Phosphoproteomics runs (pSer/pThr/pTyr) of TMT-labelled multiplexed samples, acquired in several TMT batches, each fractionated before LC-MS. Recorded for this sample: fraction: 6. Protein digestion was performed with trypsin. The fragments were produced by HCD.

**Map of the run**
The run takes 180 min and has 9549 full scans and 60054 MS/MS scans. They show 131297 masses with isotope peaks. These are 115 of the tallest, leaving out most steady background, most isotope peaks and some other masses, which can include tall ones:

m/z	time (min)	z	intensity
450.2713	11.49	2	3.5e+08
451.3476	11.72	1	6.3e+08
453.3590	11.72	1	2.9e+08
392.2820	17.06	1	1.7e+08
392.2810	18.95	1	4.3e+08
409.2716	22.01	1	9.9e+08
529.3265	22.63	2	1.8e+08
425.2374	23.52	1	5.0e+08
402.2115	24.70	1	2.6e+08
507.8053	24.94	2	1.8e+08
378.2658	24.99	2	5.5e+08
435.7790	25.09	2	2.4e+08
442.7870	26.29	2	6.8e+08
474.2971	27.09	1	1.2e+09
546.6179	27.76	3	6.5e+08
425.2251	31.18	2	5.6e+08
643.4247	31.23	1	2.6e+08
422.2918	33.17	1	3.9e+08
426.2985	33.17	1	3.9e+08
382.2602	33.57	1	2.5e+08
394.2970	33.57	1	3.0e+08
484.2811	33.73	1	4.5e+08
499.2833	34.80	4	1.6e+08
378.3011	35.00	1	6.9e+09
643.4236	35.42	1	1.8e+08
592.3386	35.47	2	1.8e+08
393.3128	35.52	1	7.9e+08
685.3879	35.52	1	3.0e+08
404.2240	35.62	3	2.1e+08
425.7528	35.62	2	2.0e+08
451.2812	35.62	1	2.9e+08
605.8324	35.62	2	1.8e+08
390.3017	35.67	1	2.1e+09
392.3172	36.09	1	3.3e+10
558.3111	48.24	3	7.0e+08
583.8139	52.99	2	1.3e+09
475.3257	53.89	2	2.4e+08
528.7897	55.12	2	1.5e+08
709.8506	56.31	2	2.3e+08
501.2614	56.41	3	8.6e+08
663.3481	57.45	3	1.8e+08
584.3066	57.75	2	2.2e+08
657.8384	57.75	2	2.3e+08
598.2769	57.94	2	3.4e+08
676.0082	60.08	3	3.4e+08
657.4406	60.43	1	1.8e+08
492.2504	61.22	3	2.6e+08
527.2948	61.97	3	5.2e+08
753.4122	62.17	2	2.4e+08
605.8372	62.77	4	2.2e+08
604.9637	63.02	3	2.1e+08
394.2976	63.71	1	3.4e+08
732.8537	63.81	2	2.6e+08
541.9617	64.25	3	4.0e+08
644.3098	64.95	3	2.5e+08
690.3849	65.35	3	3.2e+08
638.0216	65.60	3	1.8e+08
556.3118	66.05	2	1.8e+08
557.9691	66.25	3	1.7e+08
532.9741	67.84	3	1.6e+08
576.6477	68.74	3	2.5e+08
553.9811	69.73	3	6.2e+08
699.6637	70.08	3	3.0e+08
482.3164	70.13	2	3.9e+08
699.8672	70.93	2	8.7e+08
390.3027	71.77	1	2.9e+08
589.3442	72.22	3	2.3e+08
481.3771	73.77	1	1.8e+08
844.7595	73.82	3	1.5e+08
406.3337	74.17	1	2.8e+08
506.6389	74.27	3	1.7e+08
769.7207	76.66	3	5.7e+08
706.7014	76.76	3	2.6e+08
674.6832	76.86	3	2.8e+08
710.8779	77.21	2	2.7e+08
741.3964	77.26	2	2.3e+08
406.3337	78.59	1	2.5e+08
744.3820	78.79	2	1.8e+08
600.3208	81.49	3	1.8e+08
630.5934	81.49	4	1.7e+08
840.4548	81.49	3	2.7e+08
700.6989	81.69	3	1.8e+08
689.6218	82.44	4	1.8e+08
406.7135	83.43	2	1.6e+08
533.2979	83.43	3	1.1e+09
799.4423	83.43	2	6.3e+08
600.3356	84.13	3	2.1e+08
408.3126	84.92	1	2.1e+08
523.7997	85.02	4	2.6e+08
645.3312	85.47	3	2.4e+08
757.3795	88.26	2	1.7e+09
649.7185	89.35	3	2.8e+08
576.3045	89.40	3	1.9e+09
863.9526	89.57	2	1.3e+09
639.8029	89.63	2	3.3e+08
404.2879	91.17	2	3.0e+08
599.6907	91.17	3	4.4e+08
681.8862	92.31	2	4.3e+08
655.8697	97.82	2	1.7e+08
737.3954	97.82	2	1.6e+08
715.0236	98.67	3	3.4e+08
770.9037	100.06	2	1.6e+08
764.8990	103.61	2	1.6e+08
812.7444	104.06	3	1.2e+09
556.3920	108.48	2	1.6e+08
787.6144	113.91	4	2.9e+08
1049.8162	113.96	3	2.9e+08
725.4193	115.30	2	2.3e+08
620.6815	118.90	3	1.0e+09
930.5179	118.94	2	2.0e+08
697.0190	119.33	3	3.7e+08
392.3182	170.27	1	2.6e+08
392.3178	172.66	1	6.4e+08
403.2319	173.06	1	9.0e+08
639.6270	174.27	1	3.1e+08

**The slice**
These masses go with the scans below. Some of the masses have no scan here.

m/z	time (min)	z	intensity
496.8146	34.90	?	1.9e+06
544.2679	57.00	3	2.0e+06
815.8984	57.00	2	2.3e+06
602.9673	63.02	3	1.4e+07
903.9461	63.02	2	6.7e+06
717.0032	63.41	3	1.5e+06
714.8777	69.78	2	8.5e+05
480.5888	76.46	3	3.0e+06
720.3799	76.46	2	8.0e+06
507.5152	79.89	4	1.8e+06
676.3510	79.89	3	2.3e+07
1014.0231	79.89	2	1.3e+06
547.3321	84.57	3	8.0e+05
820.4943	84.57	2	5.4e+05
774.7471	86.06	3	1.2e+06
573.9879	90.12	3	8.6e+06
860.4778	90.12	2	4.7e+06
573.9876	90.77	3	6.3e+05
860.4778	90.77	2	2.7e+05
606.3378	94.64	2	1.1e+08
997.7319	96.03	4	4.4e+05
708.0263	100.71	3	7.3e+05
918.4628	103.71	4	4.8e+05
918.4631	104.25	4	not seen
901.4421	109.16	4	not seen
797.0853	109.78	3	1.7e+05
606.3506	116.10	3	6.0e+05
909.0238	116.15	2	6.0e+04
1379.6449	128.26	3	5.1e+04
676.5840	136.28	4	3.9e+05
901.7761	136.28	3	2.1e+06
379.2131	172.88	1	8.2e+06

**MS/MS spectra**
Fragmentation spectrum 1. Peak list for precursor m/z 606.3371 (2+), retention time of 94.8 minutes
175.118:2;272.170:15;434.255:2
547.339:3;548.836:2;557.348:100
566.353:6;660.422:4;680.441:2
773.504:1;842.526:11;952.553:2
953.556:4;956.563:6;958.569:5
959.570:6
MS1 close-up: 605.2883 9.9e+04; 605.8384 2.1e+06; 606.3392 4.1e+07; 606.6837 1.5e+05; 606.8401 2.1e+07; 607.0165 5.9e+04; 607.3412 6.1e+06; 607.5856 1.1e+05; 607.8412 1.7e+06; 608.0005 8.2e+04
Plausible peptides: {"(+304.21)-ELILS(+79.97)PR": "high, 99%"}
Peak annotations:
  557.348 p-H3PO4++
  272.170 y2
  842.526 b5-H3PO4
  660.422 b3
  547.339 b2
  434.255 b1
  175.118 y1
  680.441 y6-H3PO4
  773.504 b4

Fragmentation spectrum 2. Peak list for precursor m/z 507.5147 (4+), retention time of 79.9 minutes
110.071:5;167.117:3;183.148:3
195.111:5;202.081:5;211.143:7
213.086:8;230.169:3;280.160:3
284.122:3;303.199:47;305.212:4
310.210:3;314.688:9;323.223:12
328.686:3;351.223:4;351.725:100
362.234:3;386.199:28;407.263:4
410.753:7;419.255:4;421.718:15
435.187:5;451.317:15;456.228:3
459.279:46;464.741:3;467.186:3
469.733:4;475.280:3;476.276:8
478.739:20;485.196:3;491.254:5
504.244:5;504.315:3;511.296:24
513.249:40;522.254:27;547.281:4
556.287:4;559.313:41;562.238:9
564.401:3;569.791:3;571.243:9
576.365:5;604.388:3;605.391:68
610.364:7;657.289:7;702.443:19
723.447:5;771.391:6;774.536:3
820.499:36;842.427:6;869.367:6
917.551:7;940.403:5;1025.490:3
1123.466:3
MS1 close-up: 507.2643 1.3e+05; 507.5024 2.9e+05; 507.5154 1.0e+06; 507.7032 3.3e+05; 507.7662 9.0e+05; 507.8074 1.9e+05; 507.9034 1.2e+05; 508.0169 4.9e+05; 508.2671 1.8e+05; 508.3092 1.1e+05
Plausible peptides: {"(+304.21)-GGGT(+79.97)PDANSLAPPGK(+304.21)": "high, 99%"}
Peak annotations:
  351.725 y4++
  605.391 y3
  303.199 y3++
  559.313 b4-H3PO4
  386.199 int ANSL
  702.443 y4
  451.317 y1
  213.086 int PD
  476.276 b3
  657.289 b4
  842.427 b7-H3PO4
  771.391 b6-H3PO4
  869.367 b6
  940.403 b7
  195.111 int PP
  202.081 int NS
  305.212 intact tag
  419.255 b2
  362.234 b1
  1123.466 b9-H2O
  284.122 int PDA
  485.196 int PDANS
  167.117 int PP-CO

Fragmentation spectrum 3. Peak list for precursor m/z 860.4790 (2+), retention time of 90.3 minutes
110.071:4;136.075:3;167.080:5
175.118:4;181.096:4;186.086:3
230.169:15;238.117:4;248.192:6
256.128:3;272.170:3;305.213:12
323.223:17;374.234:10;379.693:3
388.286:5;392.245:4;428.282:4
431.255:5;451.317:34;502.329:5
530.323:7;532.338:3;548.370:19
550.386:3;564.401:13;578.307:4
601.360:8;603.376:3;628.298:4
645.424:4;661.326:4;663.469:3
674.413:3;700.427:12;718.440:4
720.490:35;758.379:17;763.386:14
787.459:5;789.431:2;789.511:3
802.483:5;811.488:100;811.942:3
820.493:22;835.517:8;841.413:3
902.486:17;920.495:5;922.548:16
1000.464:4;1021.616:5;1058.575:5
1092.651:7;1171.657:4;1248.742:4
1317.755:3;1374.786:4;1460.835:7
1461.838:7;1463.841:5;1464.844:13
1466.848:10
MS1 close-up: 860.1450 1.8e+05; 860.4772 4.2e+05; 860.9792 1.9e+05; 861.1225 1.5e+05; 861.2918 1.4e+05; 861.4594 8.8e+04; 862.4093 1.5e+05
Plausible peptides: {"(+304.21)-S(+79.97)GVAVSDGVIK(+304.21)": "high, 99%"}
Peak annotations:
  811.488 p-H3PO4++
  720.490 y4
  451.317 y1
  902.486 b7-H3PO4
  922.548 y6
  564.401 y2
  700.427 b5-H3PO4
  305.213 intact tag
  601.360 b4-H3PO4
  835.517 y5
  530.323 b3-H3PO4
  1092.651 y8
  787.459 b6-H3PO4
  1021.616 y7
  431.255 b2-H3PO4
  1058.575 b9-H3PO4
  1171.657 b10-H3PO4
  1000.464 b7
  628.298 b3
  1248.742 y10
  663.469 y3

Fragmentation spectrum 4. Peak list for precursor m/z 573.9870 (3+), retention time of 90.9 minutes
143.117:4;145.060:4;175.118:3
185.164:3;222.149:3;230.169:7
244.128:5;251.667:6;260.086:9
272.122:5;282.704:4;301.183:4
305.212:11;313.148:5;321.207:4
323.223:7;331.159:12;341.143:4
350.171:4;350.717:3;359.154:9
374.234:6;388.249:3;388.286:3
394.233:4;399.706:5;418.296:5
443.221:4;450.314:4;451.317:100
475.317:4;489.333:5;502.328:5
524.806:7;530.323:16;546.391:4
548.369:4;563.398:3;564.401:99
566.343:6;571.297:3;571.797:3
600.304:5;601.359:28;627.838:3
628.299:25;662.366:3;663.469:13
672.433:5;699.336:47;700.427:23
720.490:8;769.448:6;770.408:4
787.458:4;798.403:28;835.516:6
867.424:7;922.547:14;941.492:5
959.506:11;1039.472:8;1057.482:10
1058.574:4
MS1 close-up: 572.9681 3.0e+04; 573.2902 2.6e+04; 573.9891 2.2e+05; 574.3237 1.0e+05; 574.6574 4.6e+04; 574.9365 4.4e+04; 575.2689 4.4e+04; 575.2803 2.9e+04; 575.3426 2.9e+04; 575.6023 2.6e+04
The same neutral mass as scan 3, in a different charge state. The peaks in common include scan 3's b3, y1, y2, y3, y4, y5 and y6.
Plausible peptides: {"(+304.21)-S(+79.97)GVAVSDGVIK(+304.21)": "high, 99%"}
Peak annotations:
  451.317 y1
  564.401 y2
  699.336 b4
  601.359 b4-H3PO4
  798.403 b5
  628.299 b3
  700.427 b5-H3PO4
  530.323 b3-H3PO4
  922.547 y6
  663.469 y3
  959.506 b8-H3PO4
  305.212 intact tag
  1057.482 b8
  260.086 int SDG
  359.154 int VSDG
  1039.472 b8-H2O
  720.490 y4
  867.424 b6-H2O
  835.516 y5
  600.304 a3
  272.122 int DGV
  546.391 y2-H2O
  282.704 y2++
  770.408 a5
  787.458 b6-H3PO4
  1058.574 b9-H3PO4

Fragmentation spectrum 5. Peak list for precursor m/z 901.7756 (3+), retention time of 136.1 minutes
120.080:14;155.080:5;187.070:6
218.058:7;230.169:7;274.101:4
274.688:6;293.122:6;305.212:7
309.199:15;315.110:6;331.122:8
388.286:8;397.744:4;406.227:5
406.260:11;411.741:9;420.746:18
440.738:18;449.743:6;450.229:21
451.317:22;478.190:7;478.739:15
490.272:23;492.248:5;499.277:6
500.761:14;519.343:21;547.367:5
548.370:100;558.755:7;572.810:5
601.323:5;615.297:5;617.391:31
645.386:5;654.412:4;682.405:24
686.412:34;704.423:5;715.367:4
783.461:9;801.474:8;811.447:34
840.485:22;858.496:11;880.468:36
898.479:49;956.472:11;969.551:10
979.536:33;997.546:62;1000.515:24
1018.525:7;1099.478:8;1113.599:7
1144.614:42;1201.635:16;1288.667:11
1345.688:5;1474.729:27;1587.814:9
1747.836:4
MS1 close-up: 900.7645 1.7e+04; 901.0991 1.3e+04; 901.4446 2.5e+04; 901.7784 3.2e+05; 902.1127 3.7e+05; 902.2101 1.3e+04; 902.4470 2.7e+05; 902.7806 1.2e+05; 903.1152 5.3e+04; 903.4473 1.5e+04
Plausible peptides: {"(+304.21)-TLYESVFGSGEIC(+57.02)GPSS(+79.97)PK(+304.21)": "high, 99%"}
Peak annotations:
  548.370 y2
  997.546 b6
  898.479 b5
  1144.614 b7
  880.468 b5-H2O
  811.447 b4
  979.536 b6-H2O
  617.391 y3-H3PO4
  1474.729 b11
  682.405 b3
  451.317 y1
  519.343 b2
  450.229 y5++
  1201.635 b8
  478.739 y6++
  309.199 y3-H3PO4++
  120.080 imm(F)
  956.472 y6
  406.260 b1
  858.496 y6-H3PO4
  1288.667 b9
  969.551 a6
  1587.814 b12
  801.474 y5-H3PO4
  1099.478 y7-NH3
  331.122 int GSGE
  558.755 y7++
  305.212 intact tag
  1018.525 y7-H3PO4
  218.058 int C(+57.02)G
  187.070 int GE
  274.688 y2++
  315.110 int C(+57.02)GP
  704.423 y4-H3PO4
  1345.688 b10
  155.080 int GP
  615.297 y8++
  274.101 int SGE
  715.367 y3
  1747.836 b13
  654.412 a3

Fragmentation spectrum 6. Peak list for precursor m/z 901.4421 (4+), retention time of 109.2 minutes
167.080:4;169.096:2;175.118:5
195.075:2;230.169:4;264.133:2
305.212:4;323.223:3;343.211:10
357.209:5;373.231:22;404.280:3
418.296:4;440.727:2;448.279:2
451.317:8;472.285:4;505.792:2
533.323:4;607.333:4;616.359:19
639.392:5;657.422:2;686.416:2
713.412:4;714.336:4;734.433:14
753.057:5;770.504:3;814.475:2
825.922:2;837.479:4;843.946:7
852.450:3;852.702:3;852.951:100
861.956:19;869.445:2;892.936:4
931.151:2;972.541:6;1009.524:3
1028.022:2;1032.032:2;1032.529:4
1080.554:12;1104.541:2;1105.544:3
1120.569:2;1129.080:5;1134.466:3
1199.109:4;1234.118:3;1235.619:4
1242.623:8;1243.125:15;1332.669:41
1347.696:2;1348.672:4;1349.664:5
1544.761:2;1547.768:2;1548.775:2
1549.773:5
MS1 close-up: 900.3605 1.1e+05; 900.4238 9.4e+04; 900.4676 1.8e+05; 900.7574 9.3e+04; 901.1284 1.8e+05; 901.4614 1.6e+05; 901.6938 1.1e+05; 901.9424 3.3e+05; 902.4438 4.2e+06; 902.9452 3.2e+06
Plausible peptides: {"(+304.21)-VET(+79.97)PPLSAS(+79.97)PPQQRPPGPGTGDSAQTLPSLR": "high, 98%"}
Peak annotations:
  616.359 b3-H3PO4
  1243.125 y25-H3PO4++ isotope
  1080.554 y21++
  1242.623 y25-H3PO4++
  972.541 y9
  1129.080 y22++
  753.057 y22+++
  175.118 y1
  472.285 y4
  1199.109 y24-H3PO4++
  1032.529 y20++ isotope
  714.336 b3
  713.412 b4-H3PO4
  533.323 b2
  305.212 intact tag
  404.280 b1
  1032.032 y20++
  1120.569 y22-NH3++
  814.475 y7
  825.922 y17++
  686.416 y6
  1347.696 y27-H3PO4++

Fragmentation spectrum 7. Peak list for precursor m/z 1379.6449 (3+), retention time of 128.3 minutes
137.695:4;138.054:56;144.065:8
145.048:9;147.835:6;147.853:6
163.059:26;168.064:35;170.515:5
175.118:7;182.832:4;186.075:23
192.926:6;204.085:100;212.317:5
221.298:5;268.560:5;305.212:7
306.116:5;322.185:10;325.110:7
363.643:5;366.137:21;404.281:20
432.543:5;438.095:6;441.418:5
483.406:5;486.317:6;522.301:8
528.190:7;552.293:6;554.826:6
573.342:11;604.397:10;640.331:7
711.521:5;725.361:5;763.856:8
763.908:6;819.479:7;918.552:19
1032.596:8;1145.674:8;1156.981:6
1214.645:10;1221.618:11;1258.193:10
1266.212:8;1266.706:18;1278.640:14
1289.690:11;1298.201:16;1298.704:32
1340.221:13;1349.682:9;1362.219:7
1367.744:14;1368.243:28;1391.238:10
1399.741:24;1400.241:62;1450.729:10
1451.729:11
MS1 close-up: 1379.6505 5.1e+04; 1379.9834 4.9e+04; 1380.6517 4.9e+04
Plausible peptides: {"(+304.21)-VSINTVN(+1540.53)LTAGPQVM(+15.99)EVTVFR selected as M+1": "fairly high, 90%"}
Peak annotations:
  204.085 oxonium HexNAc
  1400.241 Y1++ isotope
  138.054 oxonium HexNAc fragment
  168.064 oxonium HexNAc-2H2O
  1298.704 Y0++ isotope
  1399.741 Y1++
  186.075 oxonium HexNAc-H2O
  366.137 oxonium HexHexNAc
  404.281 b1
  918.552 b6
  1298.201 Y0++
  1278.640 y11
  1451.729 y13 isotope
  1221.618 y10
  1214.645 y11-CH4SO
  604.397 b3
  322.185 y2
  1450.729 y13
  1349.682 y12
  1145.674 b8
  1032.596 b7
  522.301 y4
  144.065 oxonium HexNAc fragment
  305.212 intact tag
  819.479 b5
  528.190 oxonium Hex2HexNAc
  175.118 y1

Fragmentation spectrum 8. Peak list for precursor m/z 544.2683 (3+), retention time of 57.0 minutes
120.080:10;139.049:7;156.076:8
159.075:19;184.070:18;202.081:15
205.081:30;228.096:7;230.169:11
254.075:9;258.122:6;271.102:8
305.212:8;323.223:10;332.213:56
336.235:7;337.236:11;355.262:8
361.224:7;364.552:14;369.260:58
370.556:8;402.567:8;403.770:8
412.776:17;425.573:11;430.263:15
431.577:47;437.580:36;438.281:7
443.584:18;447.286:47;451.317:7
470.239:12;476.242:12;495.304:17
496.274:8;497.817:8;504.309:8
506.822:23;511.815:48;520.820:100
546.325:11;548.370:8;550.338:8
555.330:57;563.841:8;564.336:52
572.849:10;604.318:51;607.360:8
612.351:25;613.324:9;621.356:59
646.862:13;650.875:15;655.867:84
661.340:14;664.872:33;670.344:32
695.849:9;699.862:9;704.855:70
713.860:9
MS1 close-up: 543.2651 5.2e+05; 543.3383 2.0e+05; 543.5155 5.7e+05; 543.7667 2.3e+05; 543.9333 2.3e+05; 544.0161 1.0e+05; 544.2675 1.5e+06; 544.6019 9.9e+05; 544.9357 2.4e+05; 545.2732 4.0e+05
Plausible peptides: {"(+304.21)-K(+304.21)SS(+79.97)FSNSAD": "fairly high, 85%", "(+304.21)-K(+304.21)S(+79.97)SFSNSAD": "very low, 10%"}
Too few site-determining ions to place the modification firmly.
Peak annotations under the best match:
  520.820 b4-H3PO4++
  704.855 b7-H2O++
  621.356 b6-H3PO4++
  369.260 b1++
  564.336 b5-H3PO4++
  604.318 b5-H2O++
  447.286 b3-H3PO4++
  664.872 b7-H3PO4++
  670.344 b6++
  205.081 y2
  159.075 int SA
  184.070 int SN-H2O
  412.776 b2++
  202.081 int SN
  661.340 b6-H2O++
  120.080 imm(F)
  713.860 b7++
  613.324 b5++
  305.212 intact tag
  496.274 b3++
  403.770 b2-H2O++

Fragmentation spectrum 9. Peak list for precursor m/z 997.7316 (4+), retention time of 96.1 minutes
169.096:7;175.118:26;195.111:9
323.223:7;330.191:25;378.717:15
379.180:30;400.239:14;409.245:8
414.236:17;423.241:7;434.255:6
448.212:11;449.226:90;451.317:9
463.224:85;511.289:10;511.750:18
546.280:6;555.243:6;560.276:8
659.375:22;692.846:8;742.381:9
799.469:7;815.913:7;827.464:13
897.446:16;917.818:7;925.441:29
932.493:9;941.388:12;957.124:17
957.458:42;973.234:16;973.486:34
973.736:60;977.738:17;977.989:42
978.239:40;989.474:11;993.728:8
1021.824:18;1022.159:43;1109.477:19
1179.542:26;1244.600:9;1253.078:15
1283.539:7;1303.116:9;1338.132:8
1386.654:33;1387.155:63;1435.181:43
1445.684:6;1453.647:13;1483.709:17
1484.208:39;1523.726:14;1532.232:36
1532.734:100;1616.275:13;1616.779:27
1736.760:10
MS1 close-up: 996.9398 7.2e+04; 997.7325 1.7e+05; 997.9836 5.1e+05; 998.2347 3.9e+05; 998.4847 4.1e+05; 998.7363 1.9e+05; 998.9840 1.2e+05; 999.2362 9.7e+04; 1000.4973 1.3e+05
Plausible peptides: {"(+304.21)-ERS(+79.97)PAPPPPAVFPAARPEPGEGLSSPAGGSYETGDR": "high, 98%"}
Peak annotations:
  1532.734 y31++ isotope
  463.224 b5++
  1387.155 y28++ isotope
  973.736 p-H3PO4++++ 2nd isotope
  1435.181 y29++
  1022.159 y31+++ isotope
  957.458 y29+++ isotope
  1484.208 y30++ isotope
  1532.232 y31++
  973.486 p-H3PO4++++ isotope
  1386.654 y28++
  379.180 b3++
  925.441 b5
  1616.779 y33++ isotope
  175.118 y1
  1179.542 y24++
  330.191 b3-H3PO4++
  659.375 b3-H3PO4
  1109.477 y11
  511.750 b6++
  1021.824 y31+++
  1483.709 y30++
  957.124 y29+++
  414.236 b5-H3PO4++
  973.234 p-H3PO4++++
  897.446 a5
  378.717 b4-H3PO4++
  1253.078 y25++
  1523.726 y31-NH3++
  827.464 b5-H3PO4
  1453.647 y15
  1616.275 y33++
  941.388 y9
  448.212 y4
  989.474 y30+++
  1736.760 y18
  511.289 b7-H3PO4++
  195.111 int PP
  742.381 b11++
  692.846 b10++
  1338.132 y27++
  560.276 b7++
  815.913 b12++
  169.096 int PA
  1283.539 y13
  434.255 b1
  555.243 y11++

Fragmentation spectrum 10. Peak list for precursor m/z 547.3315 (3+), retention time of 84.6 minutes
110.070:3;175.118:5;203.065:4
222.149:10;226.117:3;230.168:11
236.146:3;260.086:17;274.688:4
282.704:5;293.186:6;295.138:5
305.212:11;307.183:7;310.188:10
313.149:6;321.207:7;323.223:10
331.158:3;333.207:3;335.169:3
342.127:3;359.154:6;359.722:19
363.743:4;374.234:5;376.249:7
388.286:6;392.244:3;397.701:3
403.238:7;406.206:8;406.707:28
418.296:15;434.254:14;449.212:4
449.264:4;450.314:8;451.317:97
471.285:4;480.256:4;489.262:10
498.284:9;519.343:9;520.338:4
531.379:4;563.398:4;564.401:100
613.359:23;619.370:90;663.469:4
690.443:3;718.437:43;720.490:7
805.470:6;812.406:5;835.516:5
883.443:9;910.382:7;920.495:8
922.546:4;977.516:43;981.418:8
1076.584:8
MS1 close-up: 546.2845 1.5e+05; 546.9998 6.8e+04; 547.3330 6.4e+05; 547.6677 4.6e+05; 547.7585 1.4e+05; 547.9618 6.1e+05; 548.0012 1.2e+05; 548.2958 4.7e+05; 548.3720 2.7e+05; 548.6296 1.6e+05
Against scan 4, the neutral mass is about 79.97 Da lighter. Recurring here: that scan's y1, y2, y2++, y3, y4, y5 and y6. Moved by the same mass: scan 4's b4 to 619.370, b5 to 718.437, b8 to 977.516.
Plausible peptides: {"(+304.21)-SGVAVSDGVIK(+304.21)": "high, 99%"}
Peak annotations:
  564.401 y2
  451.317 y1
  619.370 b4
  718.437 b5
  977.516 b8
  260.086 int SDG
  305.212 intact tag
  1076.584 b9
  920.495 b7
  720.490 y4
  805.470 b6
  359.154 int VSDG
  835.516 y5
  282.704 y2++
  922.546 y6
  663.469 y3
  203.065 int SD
  449.264 b2
  520.338 a3
  690.443 a5
  392.244 b1

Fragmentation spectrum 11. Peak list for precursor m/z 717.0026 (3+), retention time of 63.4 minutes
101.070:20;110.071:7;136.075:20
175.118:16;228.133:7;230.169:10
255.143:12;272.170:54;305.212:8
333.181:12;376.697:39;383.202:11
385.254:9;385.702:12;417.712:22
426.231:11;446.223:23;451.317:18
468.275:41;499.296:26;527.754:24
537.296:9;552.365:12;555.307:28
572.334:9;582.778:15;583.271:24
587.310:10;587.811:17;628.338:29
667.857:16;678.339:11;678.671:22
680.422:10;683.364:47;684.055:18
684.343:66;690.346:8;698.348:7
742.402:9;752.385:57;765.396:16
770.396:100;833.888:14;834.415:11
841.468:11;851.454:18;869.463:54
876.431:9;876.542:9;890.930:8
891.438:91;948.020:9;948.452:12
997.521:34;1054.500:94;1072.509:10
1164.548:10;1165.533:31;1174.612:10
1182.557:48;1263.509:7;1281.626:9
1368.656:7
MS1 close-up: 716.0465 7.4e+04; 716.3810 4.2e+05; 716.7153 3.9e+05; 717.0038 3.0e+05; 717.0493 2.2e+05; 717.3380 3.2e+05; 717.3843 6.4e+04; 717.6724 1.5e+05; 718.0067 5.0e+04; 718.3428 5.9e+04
Plausible peptides: {"(+304.21)-YSQSVQYGS(+79.97)HENIPR": "high, 99%"}
Peak annotations:
  770.396 b4
  1054.500 y9-H3PO4
  891.438 y8-H3PO4
  684.343 p-H3PO4+++
  752.385 b4-H2O
  272.170 y2
  869.463 b5
  1182.557 y10-H3PO4
  683.364 b3
  468.275 b1
  997.521 b6
  628.338 y5
  555.307 b2
  499.296 y4
  527.754 y9-H3PO4++
  446.223 y8-H3PO4++
  417.712 y7-H3PO4++
  101.070 imm(Q)
  136.075 imm(Y)
  851.454 b5-H2O
  175.118 y1
  765.396 y6
  833.888 b12-H3PO4++
  255.143 y2-NH3
  383.202 y6++
  834.415 y7-H3PO4
  841.468 a5
  537.296 b2-H2O
  742.402 a4
  385.254 y3
  1281.626 y11-H3PO4
  305.212 intact tag
  110.071 imm(H)
  1263.509 y10-NH3
  1368.656 y12-H3PO4
  228.133 int VQ

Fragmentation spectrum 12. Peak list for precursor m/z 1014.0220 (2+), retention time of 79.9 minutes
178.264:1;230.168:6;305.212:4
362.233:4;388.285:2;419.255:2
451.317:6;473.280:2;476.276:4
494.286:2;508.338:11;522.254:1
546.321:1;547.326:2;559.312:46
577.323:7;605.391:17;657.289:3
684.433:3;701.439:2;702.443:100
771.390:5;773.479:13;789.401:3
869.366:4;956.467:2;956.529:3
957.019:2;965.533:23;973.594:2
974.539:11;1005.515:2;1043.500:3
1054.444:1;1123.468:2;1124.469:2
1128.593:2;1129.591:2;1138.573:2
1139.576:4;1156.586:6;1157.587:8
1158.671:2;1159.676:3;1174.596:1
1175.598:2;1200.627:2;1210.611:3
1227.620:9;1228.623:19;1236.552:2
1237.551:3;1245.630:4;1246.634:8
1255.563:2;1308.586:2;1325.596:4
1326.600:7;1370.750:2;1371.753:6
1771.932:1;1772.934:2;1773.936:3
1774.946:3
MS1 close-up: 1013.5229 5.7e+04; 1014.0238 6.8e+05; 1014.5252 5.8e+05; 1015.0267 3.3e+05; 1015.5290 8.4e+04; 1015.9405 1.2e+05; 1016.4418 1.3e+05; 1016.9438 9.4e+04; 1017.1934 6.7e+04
Same neutral mass as scan 2, in a different charge state and at about the same time. Recurring here: scan 2's b1, b2, b3, b4, b6, y1, y3 and y4.
Plausible peptides: {"(+304.21)-GGGT(+79.97)PDANSLAPPGK(+304.21)": "high, 99%"}
Peak annotations:
  702.443 y4
  559.312 b4-H3PO4
  605.391 y3
  773.479 y5
  508.338 y2
  1227.620 b11-H3PO4
  1157.587 b10-H3PO4 isotope
  1326.600 b11 isotope
  451.317 y1
  1156.586 b10-H3PO4
  771.390 b6-H3PO4
  1325.596 b11
  476.276 b3
  869.366 b6
  362.233 b1
  305.212 intact tag
  657.289 b4
  1043.500 b9-H3PO4
  684.433 y4-H2O
  1159.676 y9 isotope
  1237.551 b10-H2O isotope
  956.467 b8-H3PO4
  973.594 y7
  1370.750 y11
  419.255 b2
  1158.671 y9
  1124.469 b9-H2O isotope
  1236.552 b10-H2O
  1123.468 b9-H2O
  1005.515 p-NH3++
  1054.444 b8

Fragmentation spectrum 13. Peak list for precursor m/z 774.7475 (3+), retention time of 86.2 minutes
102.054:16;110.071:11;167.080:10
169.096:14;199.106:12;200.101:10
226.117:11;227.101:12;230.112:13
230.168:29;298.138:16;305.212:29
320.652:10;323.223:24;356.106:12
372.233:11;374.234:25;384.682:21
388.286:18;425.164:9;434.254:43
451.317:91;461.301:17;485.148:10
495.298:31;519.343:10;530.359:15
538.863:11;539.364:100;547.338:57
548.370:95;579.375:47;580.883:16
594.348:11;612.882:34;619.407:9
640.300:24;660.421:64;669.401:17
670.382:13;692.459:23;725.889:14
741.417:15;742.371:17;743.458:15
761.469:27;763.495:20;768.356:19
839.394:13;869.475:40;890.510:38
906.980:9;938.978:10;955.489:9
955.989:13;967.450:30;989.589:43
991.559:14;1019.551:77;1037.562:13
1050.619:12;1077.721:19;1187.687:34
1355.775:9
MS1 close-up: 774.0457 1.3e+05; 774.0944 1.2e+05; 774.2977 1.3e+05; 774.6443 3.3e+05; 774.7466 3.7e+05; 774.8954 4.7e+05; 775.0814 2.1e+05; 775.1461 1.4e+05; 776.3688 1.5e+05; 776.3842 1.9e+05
Plausible peptides: {"(+304.21)-S(+79.97)PAQAQPAPTPEALQK(+304.21)": "high, 99%"}
Peak annotations:
  451.317 y1
  579.375 y2
  989.589 y6
  869.475 b6-H3PO4
  1187.687 y8
  495.298 y6++
  967.450 b6
  305.212 intact tag
  640.300 b3
  692.459 y3
  763.495 y4
  768.356 b4
  102.054 imm(E)
  298.138 int PEA
  741.417 b5-H3PO4
  670.382 b4-H3PO4
  1037.562 b8-H3PO4
  839.394 b5
  594.348 y8++
  1355.775 y10

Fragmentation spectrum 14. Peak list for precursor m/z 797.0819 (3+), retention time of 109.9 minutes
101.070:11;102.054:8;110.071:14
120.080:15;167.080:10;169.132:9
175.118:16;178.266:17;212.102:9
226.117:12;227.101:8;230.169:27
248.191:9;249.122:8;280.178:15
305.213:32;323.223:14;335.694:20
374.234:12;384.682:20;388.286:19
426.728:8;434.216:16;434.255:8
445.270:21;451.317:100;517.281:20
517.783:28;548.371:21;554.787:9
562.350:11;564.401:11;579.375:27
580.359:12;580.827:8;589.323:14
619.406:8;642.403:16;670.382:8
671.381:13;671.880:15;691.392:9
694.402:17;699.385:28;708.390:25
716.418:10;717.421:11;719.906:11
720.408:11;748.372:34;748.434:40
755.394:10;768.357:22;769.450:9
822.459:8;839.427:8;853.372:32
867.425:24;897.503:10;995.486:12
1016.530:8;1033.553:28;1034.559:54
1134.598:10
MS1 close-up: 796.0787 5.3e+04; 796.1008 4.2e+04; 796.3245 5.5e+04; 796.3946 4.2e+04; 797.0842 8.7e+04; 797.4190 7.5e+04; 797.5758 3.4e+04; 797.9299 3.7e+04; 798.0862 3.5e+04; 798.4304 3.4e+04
Plausible peptides: {"(+304.21)-AS(+79.97)PQVQLFTPNGADQK(+304.21)": "fairly high, 95%"}
Peak annotations:
  451.317 y1
  305.213 intact tag
  1033.553 y7
  579.375 y2
  867.425 b5
  768.357 b4
  445.270 b2-H3PO4
  517.281 y7++
  694.402 y3
  120.080 imm(F)
  995.486 b6
  562.350 y2-NH3
  101.070 imm(Q)
  1134.598 y8
  897.503 b6-H3PO4
  769.450 b5-H3PO4
  822.459 y5
  839.427 a5
  1016.530 y7-NH3
  670.382 b4-H3PO4

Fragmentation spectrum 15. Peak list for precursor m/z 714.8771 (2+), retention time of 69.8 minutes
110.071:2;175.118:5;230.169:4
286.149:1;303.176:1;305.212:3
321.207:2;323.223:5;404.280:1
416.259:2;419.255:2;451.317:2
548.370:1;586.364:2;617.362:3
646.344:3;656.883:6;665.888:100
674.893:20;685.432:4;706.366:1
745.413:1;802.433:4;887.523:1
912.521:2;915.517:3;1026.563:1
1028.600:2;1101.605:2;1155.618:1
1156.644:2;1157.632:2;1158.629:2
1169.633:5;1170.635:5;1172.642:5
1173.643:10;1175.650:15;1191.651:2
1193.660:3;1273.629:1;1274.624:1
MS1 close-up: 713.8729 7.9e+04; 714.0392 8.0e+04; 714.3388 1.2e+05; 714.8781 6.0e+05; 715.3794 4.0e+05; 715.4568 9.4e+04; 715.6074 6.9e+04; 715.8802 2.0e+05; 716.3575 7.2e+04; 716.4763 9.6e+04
Plausible peptides: {"(+304.21)-NSAS(+79.97)VGIIQR": "medium, 65%", "(+304.21)-NS(+79.97)ASVGIIQR": "very low, 30%"}
Too few site-determining ions to place the modification firmly.
Peak annotations under the best match:
  665.888 p-H3PO4++
  175.118 y1
  685.432 y6
  802.433 b6-H3PO4
  646.344 b4-H3PO4
  915.517 b7-H3PO4
  305.212 intact tag
  912.521 y9-H3PO4
  419.255 b1
  416.259 y3
  1028.600 b8-H3PO4
  586.364 y5
  745.413 b5-H3PO4
  286.149 y2-NH3
  303.176 y2
  706.366 p-NH3++

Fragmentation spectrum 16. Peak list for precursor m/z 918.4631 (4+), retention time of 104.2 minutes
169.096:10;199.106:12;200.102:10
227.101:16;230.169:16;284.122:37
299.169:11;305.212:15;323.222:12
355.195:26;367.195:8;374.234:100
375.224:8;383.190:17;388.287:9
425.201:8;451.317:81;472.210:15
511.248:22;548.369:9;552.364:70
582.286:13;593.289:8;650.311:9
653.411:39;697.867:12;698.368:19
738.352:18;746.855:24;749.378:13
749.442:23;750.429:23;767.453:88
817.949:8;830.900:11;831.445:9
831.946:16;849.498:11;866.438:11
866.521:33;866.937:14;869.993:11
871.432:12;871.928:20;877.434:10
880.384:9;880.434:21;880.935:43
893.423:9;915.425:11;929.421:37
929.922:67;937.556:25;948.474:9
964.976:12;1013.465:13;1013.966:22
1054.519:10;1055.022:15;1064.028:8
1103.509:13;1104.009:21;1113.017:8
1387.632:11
Plausible peptides: {"(+304.21)-S(+79.97)PPVS(+79.97)VNRN(+0.98)SSPAVPAPTPEGVQAVNTTK(+304.21)": "low, 50%", "(+304.21)-S(+79.97)PPVS(+79.97)VN(+0.98)RNSSPAVPAPTPEGVQAVNTTK(+304.21)": "low, 40%"}
Peak annotations under the best match:
  767.453 y4
  451.317 y1
  552.364 y2
  929.922 b14++ isotope
  880.935 b14-H3PO4++ isotope
  653.411 y3
  929.421 b14++
  284.122 int PEG
  866.521 y5
  355.195 int SPAV
  937.556 y6
  746.855 b11-H3PO4++
  749.442 y4-H2O
  750.429 y4-NH3
  511.248 int PEGVQ
  1013.966 b16++ isotope
  1104.009 b18-NH3++
  880.434 b14-H3PO4++
  383.190 int PEGV
  227.101 int PE
  472.210 b1
  305.212 intact tag
  1103.509 b18-H2O++
  1013.465 b16++
  582.286 int PEGVQA
  199.106 int PT
  830.900 b13-H3PO4++
  299.169 int VQA
  849.498 y5-NH3
  200.102 int QA
  169.096 int PA
  375.224 y4-H2O++
  425.201 int PTPE
  593.289 int PAPTPE
  367.195 int PAPT

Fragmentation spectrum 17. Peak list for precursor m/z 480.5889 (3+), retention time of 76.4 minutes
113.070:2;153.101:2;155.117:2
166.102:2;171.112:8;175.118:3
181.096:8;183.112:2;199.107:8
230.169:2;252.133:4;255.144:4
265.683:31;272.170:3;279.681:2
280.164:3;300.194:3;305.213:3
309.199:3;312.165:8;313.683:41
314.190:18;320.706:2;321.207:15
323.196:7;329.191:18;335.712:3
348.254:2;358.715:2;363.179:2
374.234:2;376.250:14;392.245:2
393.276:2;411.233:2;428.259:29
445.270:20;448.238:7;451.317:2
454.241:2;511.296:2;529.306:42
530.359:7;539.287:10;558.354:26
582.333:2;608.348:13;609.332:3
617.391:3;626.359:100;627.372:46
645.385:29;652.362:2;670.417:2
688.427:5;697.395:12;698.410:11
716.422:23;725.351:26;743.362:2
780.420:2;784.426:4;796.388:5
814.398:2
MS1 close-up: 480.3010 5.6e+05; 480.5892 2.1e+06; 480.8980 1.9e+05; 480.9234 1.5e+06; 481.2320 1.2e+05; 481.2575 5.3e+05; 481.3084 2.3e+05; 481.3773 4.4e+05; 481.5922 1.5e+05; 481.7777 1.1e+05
Plausible peptides: {"(+304.21)-AS(+79.97)LSAPTVGPR": "high, 99%"}
Peak annotations:
  626.359 y6
  529.306 y5
  313.683 y6++
  428.259 y4
  645.385 b4-H3PO4
  558.354 b3-H3PO4
  725.351 b4-H2O
  716.422 b5-H3PO4
  445.270 b2-H3PO4
  329.191 y3
  376.250 b1
  608.348 y6-H2O
  697.395 y7
  171.112 int PT-CO
  199.107 int PT
  312.165 y3-NH3
  181.096 int PT-H2O
  796.388 b5-H2O
  255.144 y2-NH3
  784.426 y8
  175.118 y1
  272.170 y2
  305.213 intact tag
  609.332 y6-NH3
  511.296 y5-H2O
  348.254 a1
  411.233 y4-NH3
  743.362 b4
  814.398 b5

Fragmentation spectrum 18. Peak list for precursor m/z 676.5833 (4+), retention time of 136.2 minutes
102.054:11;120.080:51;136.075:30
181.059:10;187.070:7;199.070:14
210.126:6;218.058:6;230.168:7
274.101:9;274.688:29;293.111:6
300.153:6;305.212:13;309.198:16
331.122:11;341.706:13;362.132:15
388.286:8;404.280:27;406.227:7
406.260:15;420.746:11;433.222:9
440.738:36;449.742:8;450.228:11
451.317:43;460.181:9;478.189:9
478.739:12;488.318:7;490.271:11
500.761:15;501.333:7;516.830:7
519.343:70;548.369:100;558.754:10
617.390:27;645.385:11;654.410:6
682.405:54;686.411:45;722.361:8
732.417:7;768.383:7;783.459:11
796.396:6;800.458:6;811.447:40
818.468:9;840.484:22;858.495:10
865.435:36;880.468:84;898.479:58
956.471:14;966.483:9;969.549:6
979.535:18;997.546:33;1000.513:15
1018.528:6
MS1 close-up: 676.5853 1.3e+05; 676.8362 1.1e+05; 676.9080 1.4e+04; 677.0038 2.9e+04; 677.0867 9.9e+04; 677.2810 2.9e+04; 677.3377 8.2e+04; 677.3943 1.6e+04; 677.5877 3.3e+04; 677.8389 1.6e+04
The same neutral mass as scan 5, at another charge and at about the same time. Shared peaks include scan 5's b6, y1, y2, y2++, y5++, y6, y6++ and y7++.
Plausible peptides: {"(+304.21)-TLYESVFGSGEIC(+57.02)GPSS(+79.97)PK(+304.21)": "high, 99%"}
Peak annotations:
  548.369 y2
  880.468 b5-H2O
  519.343 b2
  898.479 b5
  682.405 b3
  120.080 imm(F)
  451.317 y1
  811.447 b4
  997.546 b6
  136.075 imm(Y)
  274.688 y2++
  617.390 y3-H3PO4
  979.535 b6-H2O
  309.198 y3-H3PO4++
  406.260 b1
  956.471 y6
  305.212 intact tag
  478.739 y6++
  331.122 int GSGE
  102.054 imm(E)
  450.228 y5++
  558.754 y7++
  858.495 y6-H3PO4
  274.101 int SGE
  460.181 int GEIC(+57.02)
  187.070 int GE
  501.333 b2-H2O
  218.058 int C(+57.02)G
  969.549 a6
  293.111 int YE
  300.153 int GEI
  654.410 a3
  1018.528 y7-H3PO4

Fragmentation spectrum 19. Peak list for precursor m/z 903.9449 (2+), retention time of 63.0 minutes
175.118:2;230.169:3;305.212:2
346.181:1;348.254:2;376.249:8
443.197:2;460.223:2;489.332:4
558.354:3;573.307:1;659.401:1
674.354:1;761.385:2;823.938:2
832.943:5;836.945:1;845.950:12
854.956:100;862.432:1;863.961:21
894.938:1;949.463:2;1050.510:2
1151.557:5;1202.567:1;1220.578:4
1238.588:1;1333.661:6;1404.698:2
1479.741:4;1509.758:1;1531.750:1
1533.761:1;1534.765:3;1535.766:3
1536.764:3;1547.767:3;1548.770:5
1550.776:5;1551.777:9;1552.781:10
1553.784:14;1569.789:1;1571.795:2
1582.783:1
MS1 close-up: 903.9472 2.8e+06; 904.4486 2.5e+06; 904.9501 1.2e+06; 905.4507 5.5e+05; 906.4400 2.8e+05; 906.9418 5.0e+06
Plausible peptides: {"(+304.21)-ALS(+79.97)TTSTSTINGNR": "high, 98%"}
Peak annotations:
  854.956 p-H3PO4++
  376.249 b1
  1333.661 y13-H3PO4
  1151.557 y11
  1220.578 y12-H3PO4
  489.332 b2
  558.354 b3-H3PO4
  949.463 y9
  348.254 a1
  1050.510 y10
  175.118 y1
  460.223 y4
  305.212 intact tag
  443.197 y4-NH3
  761.385 y7
  862.432 y8
  894.938 p-H2O++
  573.307 y5
  674.354 y6
  346.181 y3
  659.401 b4-H3PO4

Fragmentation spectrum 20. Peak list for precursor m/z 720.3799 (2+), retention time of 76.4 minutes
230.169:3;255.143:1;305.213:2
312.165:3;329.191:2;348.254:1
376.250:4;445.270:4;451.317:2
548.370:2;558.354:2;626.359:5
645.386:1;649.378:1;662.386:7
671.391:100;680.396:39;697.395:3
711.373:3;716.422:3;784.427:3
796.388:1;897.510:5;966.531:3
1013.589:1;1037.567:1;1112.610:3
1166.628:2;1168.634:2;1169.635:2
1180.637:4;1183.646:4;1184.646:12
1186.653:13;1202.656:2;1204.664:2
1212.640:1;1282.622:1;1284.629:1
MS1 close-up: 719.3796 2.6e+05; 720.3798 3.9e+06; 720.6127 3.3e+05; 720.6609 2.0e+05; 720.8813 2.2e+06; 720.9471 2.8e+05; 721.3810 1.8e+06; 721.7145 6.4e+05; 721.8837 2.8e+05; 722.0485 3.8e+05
Same neutral mass as scan 17, in a different charge state and at about the same time. The peaks in common include that scan's b1, y3, y6, y7 and y8.
Plausible peptides: {"(+304.21)-AS(+79.97)LSAPTVGPR": "high, 99%"}
Peak annotations:
  671.391 p-H3PO4++
  897.510 y9
  626.359 y6
  445.270 b2-H3PO4
  376.250 b1
  784.427 y8
  966.531 y10-H3PO4
  711.373 p-H2O++
  716.422 b5-H3PO4
  697.395 y7
  312.165 y3-NH3
  329.191 y3
  558.354 b3-H3PO4
  305.213 intact tag
  255.143 y2-NH3
  796.388 b5-H2O
  348.254 a1
  645.386 b4-H3PO4
  1013.589 b8-H3PO4

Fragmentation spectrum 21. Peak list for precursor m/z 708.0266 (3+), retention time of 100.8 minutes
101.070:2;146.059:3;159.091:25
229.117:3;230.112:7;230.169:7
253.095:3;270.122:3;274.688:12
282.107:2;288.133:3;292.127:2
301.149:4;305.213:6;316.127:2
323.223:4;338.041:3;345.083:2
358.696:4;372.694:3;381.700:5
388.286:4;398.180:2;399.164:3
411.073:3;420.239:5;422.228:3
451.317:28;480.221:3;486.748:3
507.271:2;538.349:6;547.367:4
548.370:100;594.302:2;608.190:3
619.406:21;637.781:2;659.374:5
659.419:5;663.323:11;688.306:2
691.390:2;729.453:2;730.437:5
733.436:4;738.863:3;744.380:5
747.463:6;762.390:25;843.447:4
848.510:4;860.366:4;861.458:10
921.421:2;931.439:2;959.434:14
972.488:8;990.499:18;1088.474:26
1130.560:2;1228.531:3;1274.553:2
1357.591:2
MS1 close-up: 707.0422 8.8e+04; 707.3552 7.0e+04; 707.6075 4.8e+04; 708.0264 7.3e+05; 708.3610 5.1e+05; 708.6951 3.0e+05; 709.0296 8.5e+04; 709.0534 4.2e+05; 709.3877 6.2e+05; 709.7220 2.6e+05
Plausible peptides: {"(+304.21)-DSSS(+79.97)VVEWTQAPK(+304.21)": "fairly high, 95%"}
Peak annotations:
  548.370 y2
  451.317 y1
  1088.474 b7
  762.390 b5-H3PO4
  159.091 imm(W)
  619.406 y3
  990.499 b7-H3PO4
  959.434 b6
  274.688 y2++
  663.323 b4-H3PO4
  861.458 b6-H3PO4
  230.112 int TQ
  305.213 intact tag
  747.463 y4
  420.239 b1
  730.437 y4-NH3
  848.510 y5
  301.149 int TQA
  860.366 b5
  229.117 int VE
  288.133 int WT
  270.122 int WT-H2O
  931.439 a6
  594.302 b3
  729.453 y4-H2O
  101.070 imm(Q)
  316.127 int EW
  507.271 b2
  1357.591 b9-H2O
  1274.553 b8

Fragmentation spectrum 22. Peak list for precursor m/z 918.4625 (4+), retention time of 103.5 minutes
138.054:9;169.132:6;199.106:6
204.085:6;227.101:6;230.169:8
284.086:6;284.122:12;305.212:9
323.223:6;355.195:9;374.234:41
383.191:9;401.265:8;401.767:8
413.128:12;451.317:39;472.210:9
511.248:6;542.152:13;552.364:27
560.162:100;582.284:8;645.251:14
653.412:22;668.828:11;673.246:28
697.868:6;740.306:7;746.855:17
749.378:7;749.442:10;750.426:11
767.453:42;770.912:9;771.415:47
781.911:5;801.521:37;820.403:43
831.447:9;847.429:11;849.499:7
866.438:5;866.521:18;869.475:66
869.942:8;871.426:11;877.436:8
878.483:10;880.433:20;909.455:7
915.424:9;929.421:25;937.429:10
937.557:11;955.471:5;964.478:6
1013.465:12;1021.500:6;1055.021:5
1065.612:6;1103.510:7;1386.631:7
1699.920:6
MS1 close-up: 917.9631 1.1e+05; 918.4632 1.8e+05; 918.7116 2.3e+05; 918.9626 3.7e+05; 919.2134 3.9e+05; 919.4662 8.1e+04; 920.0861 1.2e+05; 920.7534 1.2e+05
Plausible peptides: {"(+304.21)-SPPVS(+79.97)VNRN(+0.98)S(+79.97)SPAVPAPTPEGVQAVNTTK(+304.21)": "low, 50%", "(+304.21)-SPPVS(+79.97)VN(+0.98)RNS(+79.97)SPAVPAPTPEGVQAVNTTK(+304.21)": "low, 40%"}
Peak annotations under the best match:
  767.453 y4
  451.317 y1
  552.364 y2
  929.421 b14++
  653.412 y3
  880.433 b14-H3PO4++
  866.521 y5
  746.855 b11-H3PO4++
  1013.465 b16++
  284.122 int PEG
  750.426 y4-NH3
  937.557 y6
  668.828 b9++
  749.442 y4-H2O
  355.195 int SPAV
  305.212 intact tag
  383.191 int PEGV
  582.284 int PEGVQA
  1103.510 b18-H2O++
  849.499 y5-NH3
  1065.612 y7
  511.248 int PEGVQ
  964.478 b16-H3PO4++
  1699.920 y14-NH3

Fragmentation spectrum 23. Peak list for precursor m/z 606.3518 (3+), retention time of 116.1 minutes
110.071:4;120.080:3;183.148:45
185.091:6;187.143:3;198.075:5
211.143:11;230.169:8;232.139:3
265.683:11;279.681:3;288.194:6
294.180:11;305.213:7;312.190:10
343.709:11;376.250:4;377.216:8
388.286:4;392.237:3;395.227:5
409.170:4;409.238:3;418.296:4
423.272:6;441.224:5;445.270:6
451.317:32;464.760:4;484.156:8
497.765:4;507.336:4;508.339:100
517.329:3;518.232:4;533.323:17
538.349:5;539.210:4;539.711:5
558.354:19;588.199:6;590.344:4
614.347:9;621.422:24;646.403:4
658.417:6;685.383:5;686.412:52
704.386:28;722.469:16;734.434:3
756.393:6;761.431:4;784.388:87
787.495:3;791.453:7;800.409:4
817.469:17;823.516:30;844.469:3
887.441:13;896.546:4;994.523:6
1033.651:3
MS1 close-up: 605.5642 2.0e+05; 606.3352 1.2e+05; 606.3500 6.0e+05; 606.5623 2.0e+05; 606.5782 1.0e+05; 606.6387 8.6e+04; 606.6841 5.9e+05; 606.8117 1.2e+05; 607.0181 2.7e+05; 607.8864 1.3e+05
Plausible peptides: {"(+304.21)-AS(+79.97)LQPITTLGK(+304.21)": "high, 98%"}
Peak annotations:
  508.339 y2
  784.388 b4
  686.412 b4-H3PO4
  183.148 int PI-CO
  451.317 y1
  823.516 y5
  621.422 y3
  558.354 b3-H3PO4
  722.469 y4
  294.180 int PIT-H2O
  211.143 int PI
  312.190 int PIT
  305.213 intact tag
  756.393 a4
  994.523 b6
  445.270 b2-H3PO4
  376.250 b1
  896.546 b6-H3PO4
  517.329 y7++
  1033.651 y7

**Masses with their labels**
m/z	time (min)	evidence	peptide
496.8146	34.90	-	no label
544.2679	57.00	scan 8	(+304.21)-K(+304.21)SS(+79.97)FSNSAD (site uncertain)
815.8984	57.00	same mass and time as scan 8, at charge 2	(+304.21)-K(+304.21)SS(+79.97)FSNSAD (site uncertain)
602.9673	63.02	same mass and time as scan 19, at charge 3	(+304.21)-ALS(+79.97)TTSTSTINGNR
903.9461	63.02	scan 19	(+304.21)-ALS(+79.97)TTSTSTINGNR
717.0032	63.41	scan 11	(+304.21)-YSQSVQYGS(+79.97)HENIPR
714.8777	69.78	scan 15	(+304.21)-NSAS(+79.97)VGIIQR (site uncertain)
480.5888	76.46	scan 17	(+304.21)-AS(+79.97)LSAPTVGPR
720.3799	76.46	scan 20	(+304.21)-AS(+79.97)LSAPTVGPR
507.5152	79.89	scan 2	(+304.21)-GGGT(+79.97)PDANSLAPPGK(+304.21)
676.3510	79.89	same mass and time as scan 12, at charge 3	(+304.21)-GGGT(+79.97)PDANSLAPPGK(+304.21)
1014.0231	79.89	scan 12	(+304.21)-GGGT(+79.97)PDANSLAPPGK(+304.21)
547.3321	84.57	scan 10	(+304.21)-SGVAVSDGVIK(+304.21)
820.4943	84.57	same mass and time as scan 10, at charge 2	(+304.21)-SGVAVSDGVIK(+304.21)
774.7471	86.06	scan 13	(+304.21)-S(+79.97)PAQAQPAPTPEALQK(+304.21)
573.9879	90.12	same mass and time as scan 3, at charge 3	(+304.21)-S(+79.97)GVAVSDGVIK(+304.21)
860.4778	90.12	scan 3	(+304.21)-S(+79.97)GVAVSDGVIK(+304.21)
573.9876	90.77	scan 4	(+304.21)-S(+79.97)GVAVSDGVIK(+304.21)
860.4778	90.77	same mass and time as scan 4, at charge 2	(+304.21)-S(+79.97)GVAVSDGVIK(+304.21)
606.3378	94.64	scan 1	(+304.21)-ELILS(+79.97)PR
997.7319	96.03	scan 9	(+304.21)-ERS(+79.97)PAPPPPAVFPAARPEPGEGLSSPAGGSYETGDR
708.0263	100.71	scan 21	(+304.21)-DSSS(+79.97)VVEWTQAPK(+304.21)
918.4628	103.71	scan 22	(+304.21)-SPPVS(+79.97)VNRN(+0.98)S(+79.97)SPAVPAPTPEGVQAVNTTK(+304.21) (uncertain)
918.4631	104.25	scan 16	(+304.21)-S(+79.97)PPVS(+79.97)VNRN(+0.98)SSPAVPAPTPEGVQAVNTTK(+304.21) (uncertain)
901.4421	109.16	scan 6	(+304.21)-VET(+79.97)PPLSAS(+79.97)PPQQRPPGPGTGDSAQTLPSLR
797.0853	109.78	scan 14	(+304.21)-AS(+79.97)PQVQLFTPNGADQK(+304.21)
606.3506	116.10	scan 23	(+304.21)-AS(+79.97)LQPITTLGK(+304.21)
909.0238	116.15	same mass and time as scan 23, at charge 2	(+304.21)-AS(+79.97)LQPITTLGK(+304.21)
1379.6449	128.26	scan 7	(+304.21)-VSINTVN(+1540.53)LTAGPQVM(+15.99)EVTVFR selected as M+1
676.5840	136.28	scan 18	(+304.21)-TLYESVFGSGEIC(+57.02)GPSS(+79.97)PK(+304.21)
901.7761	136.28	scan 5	(+304.21)-TLYESVFGSGEIC(+57.02)GPSS(+79.97)PK(+304.21)
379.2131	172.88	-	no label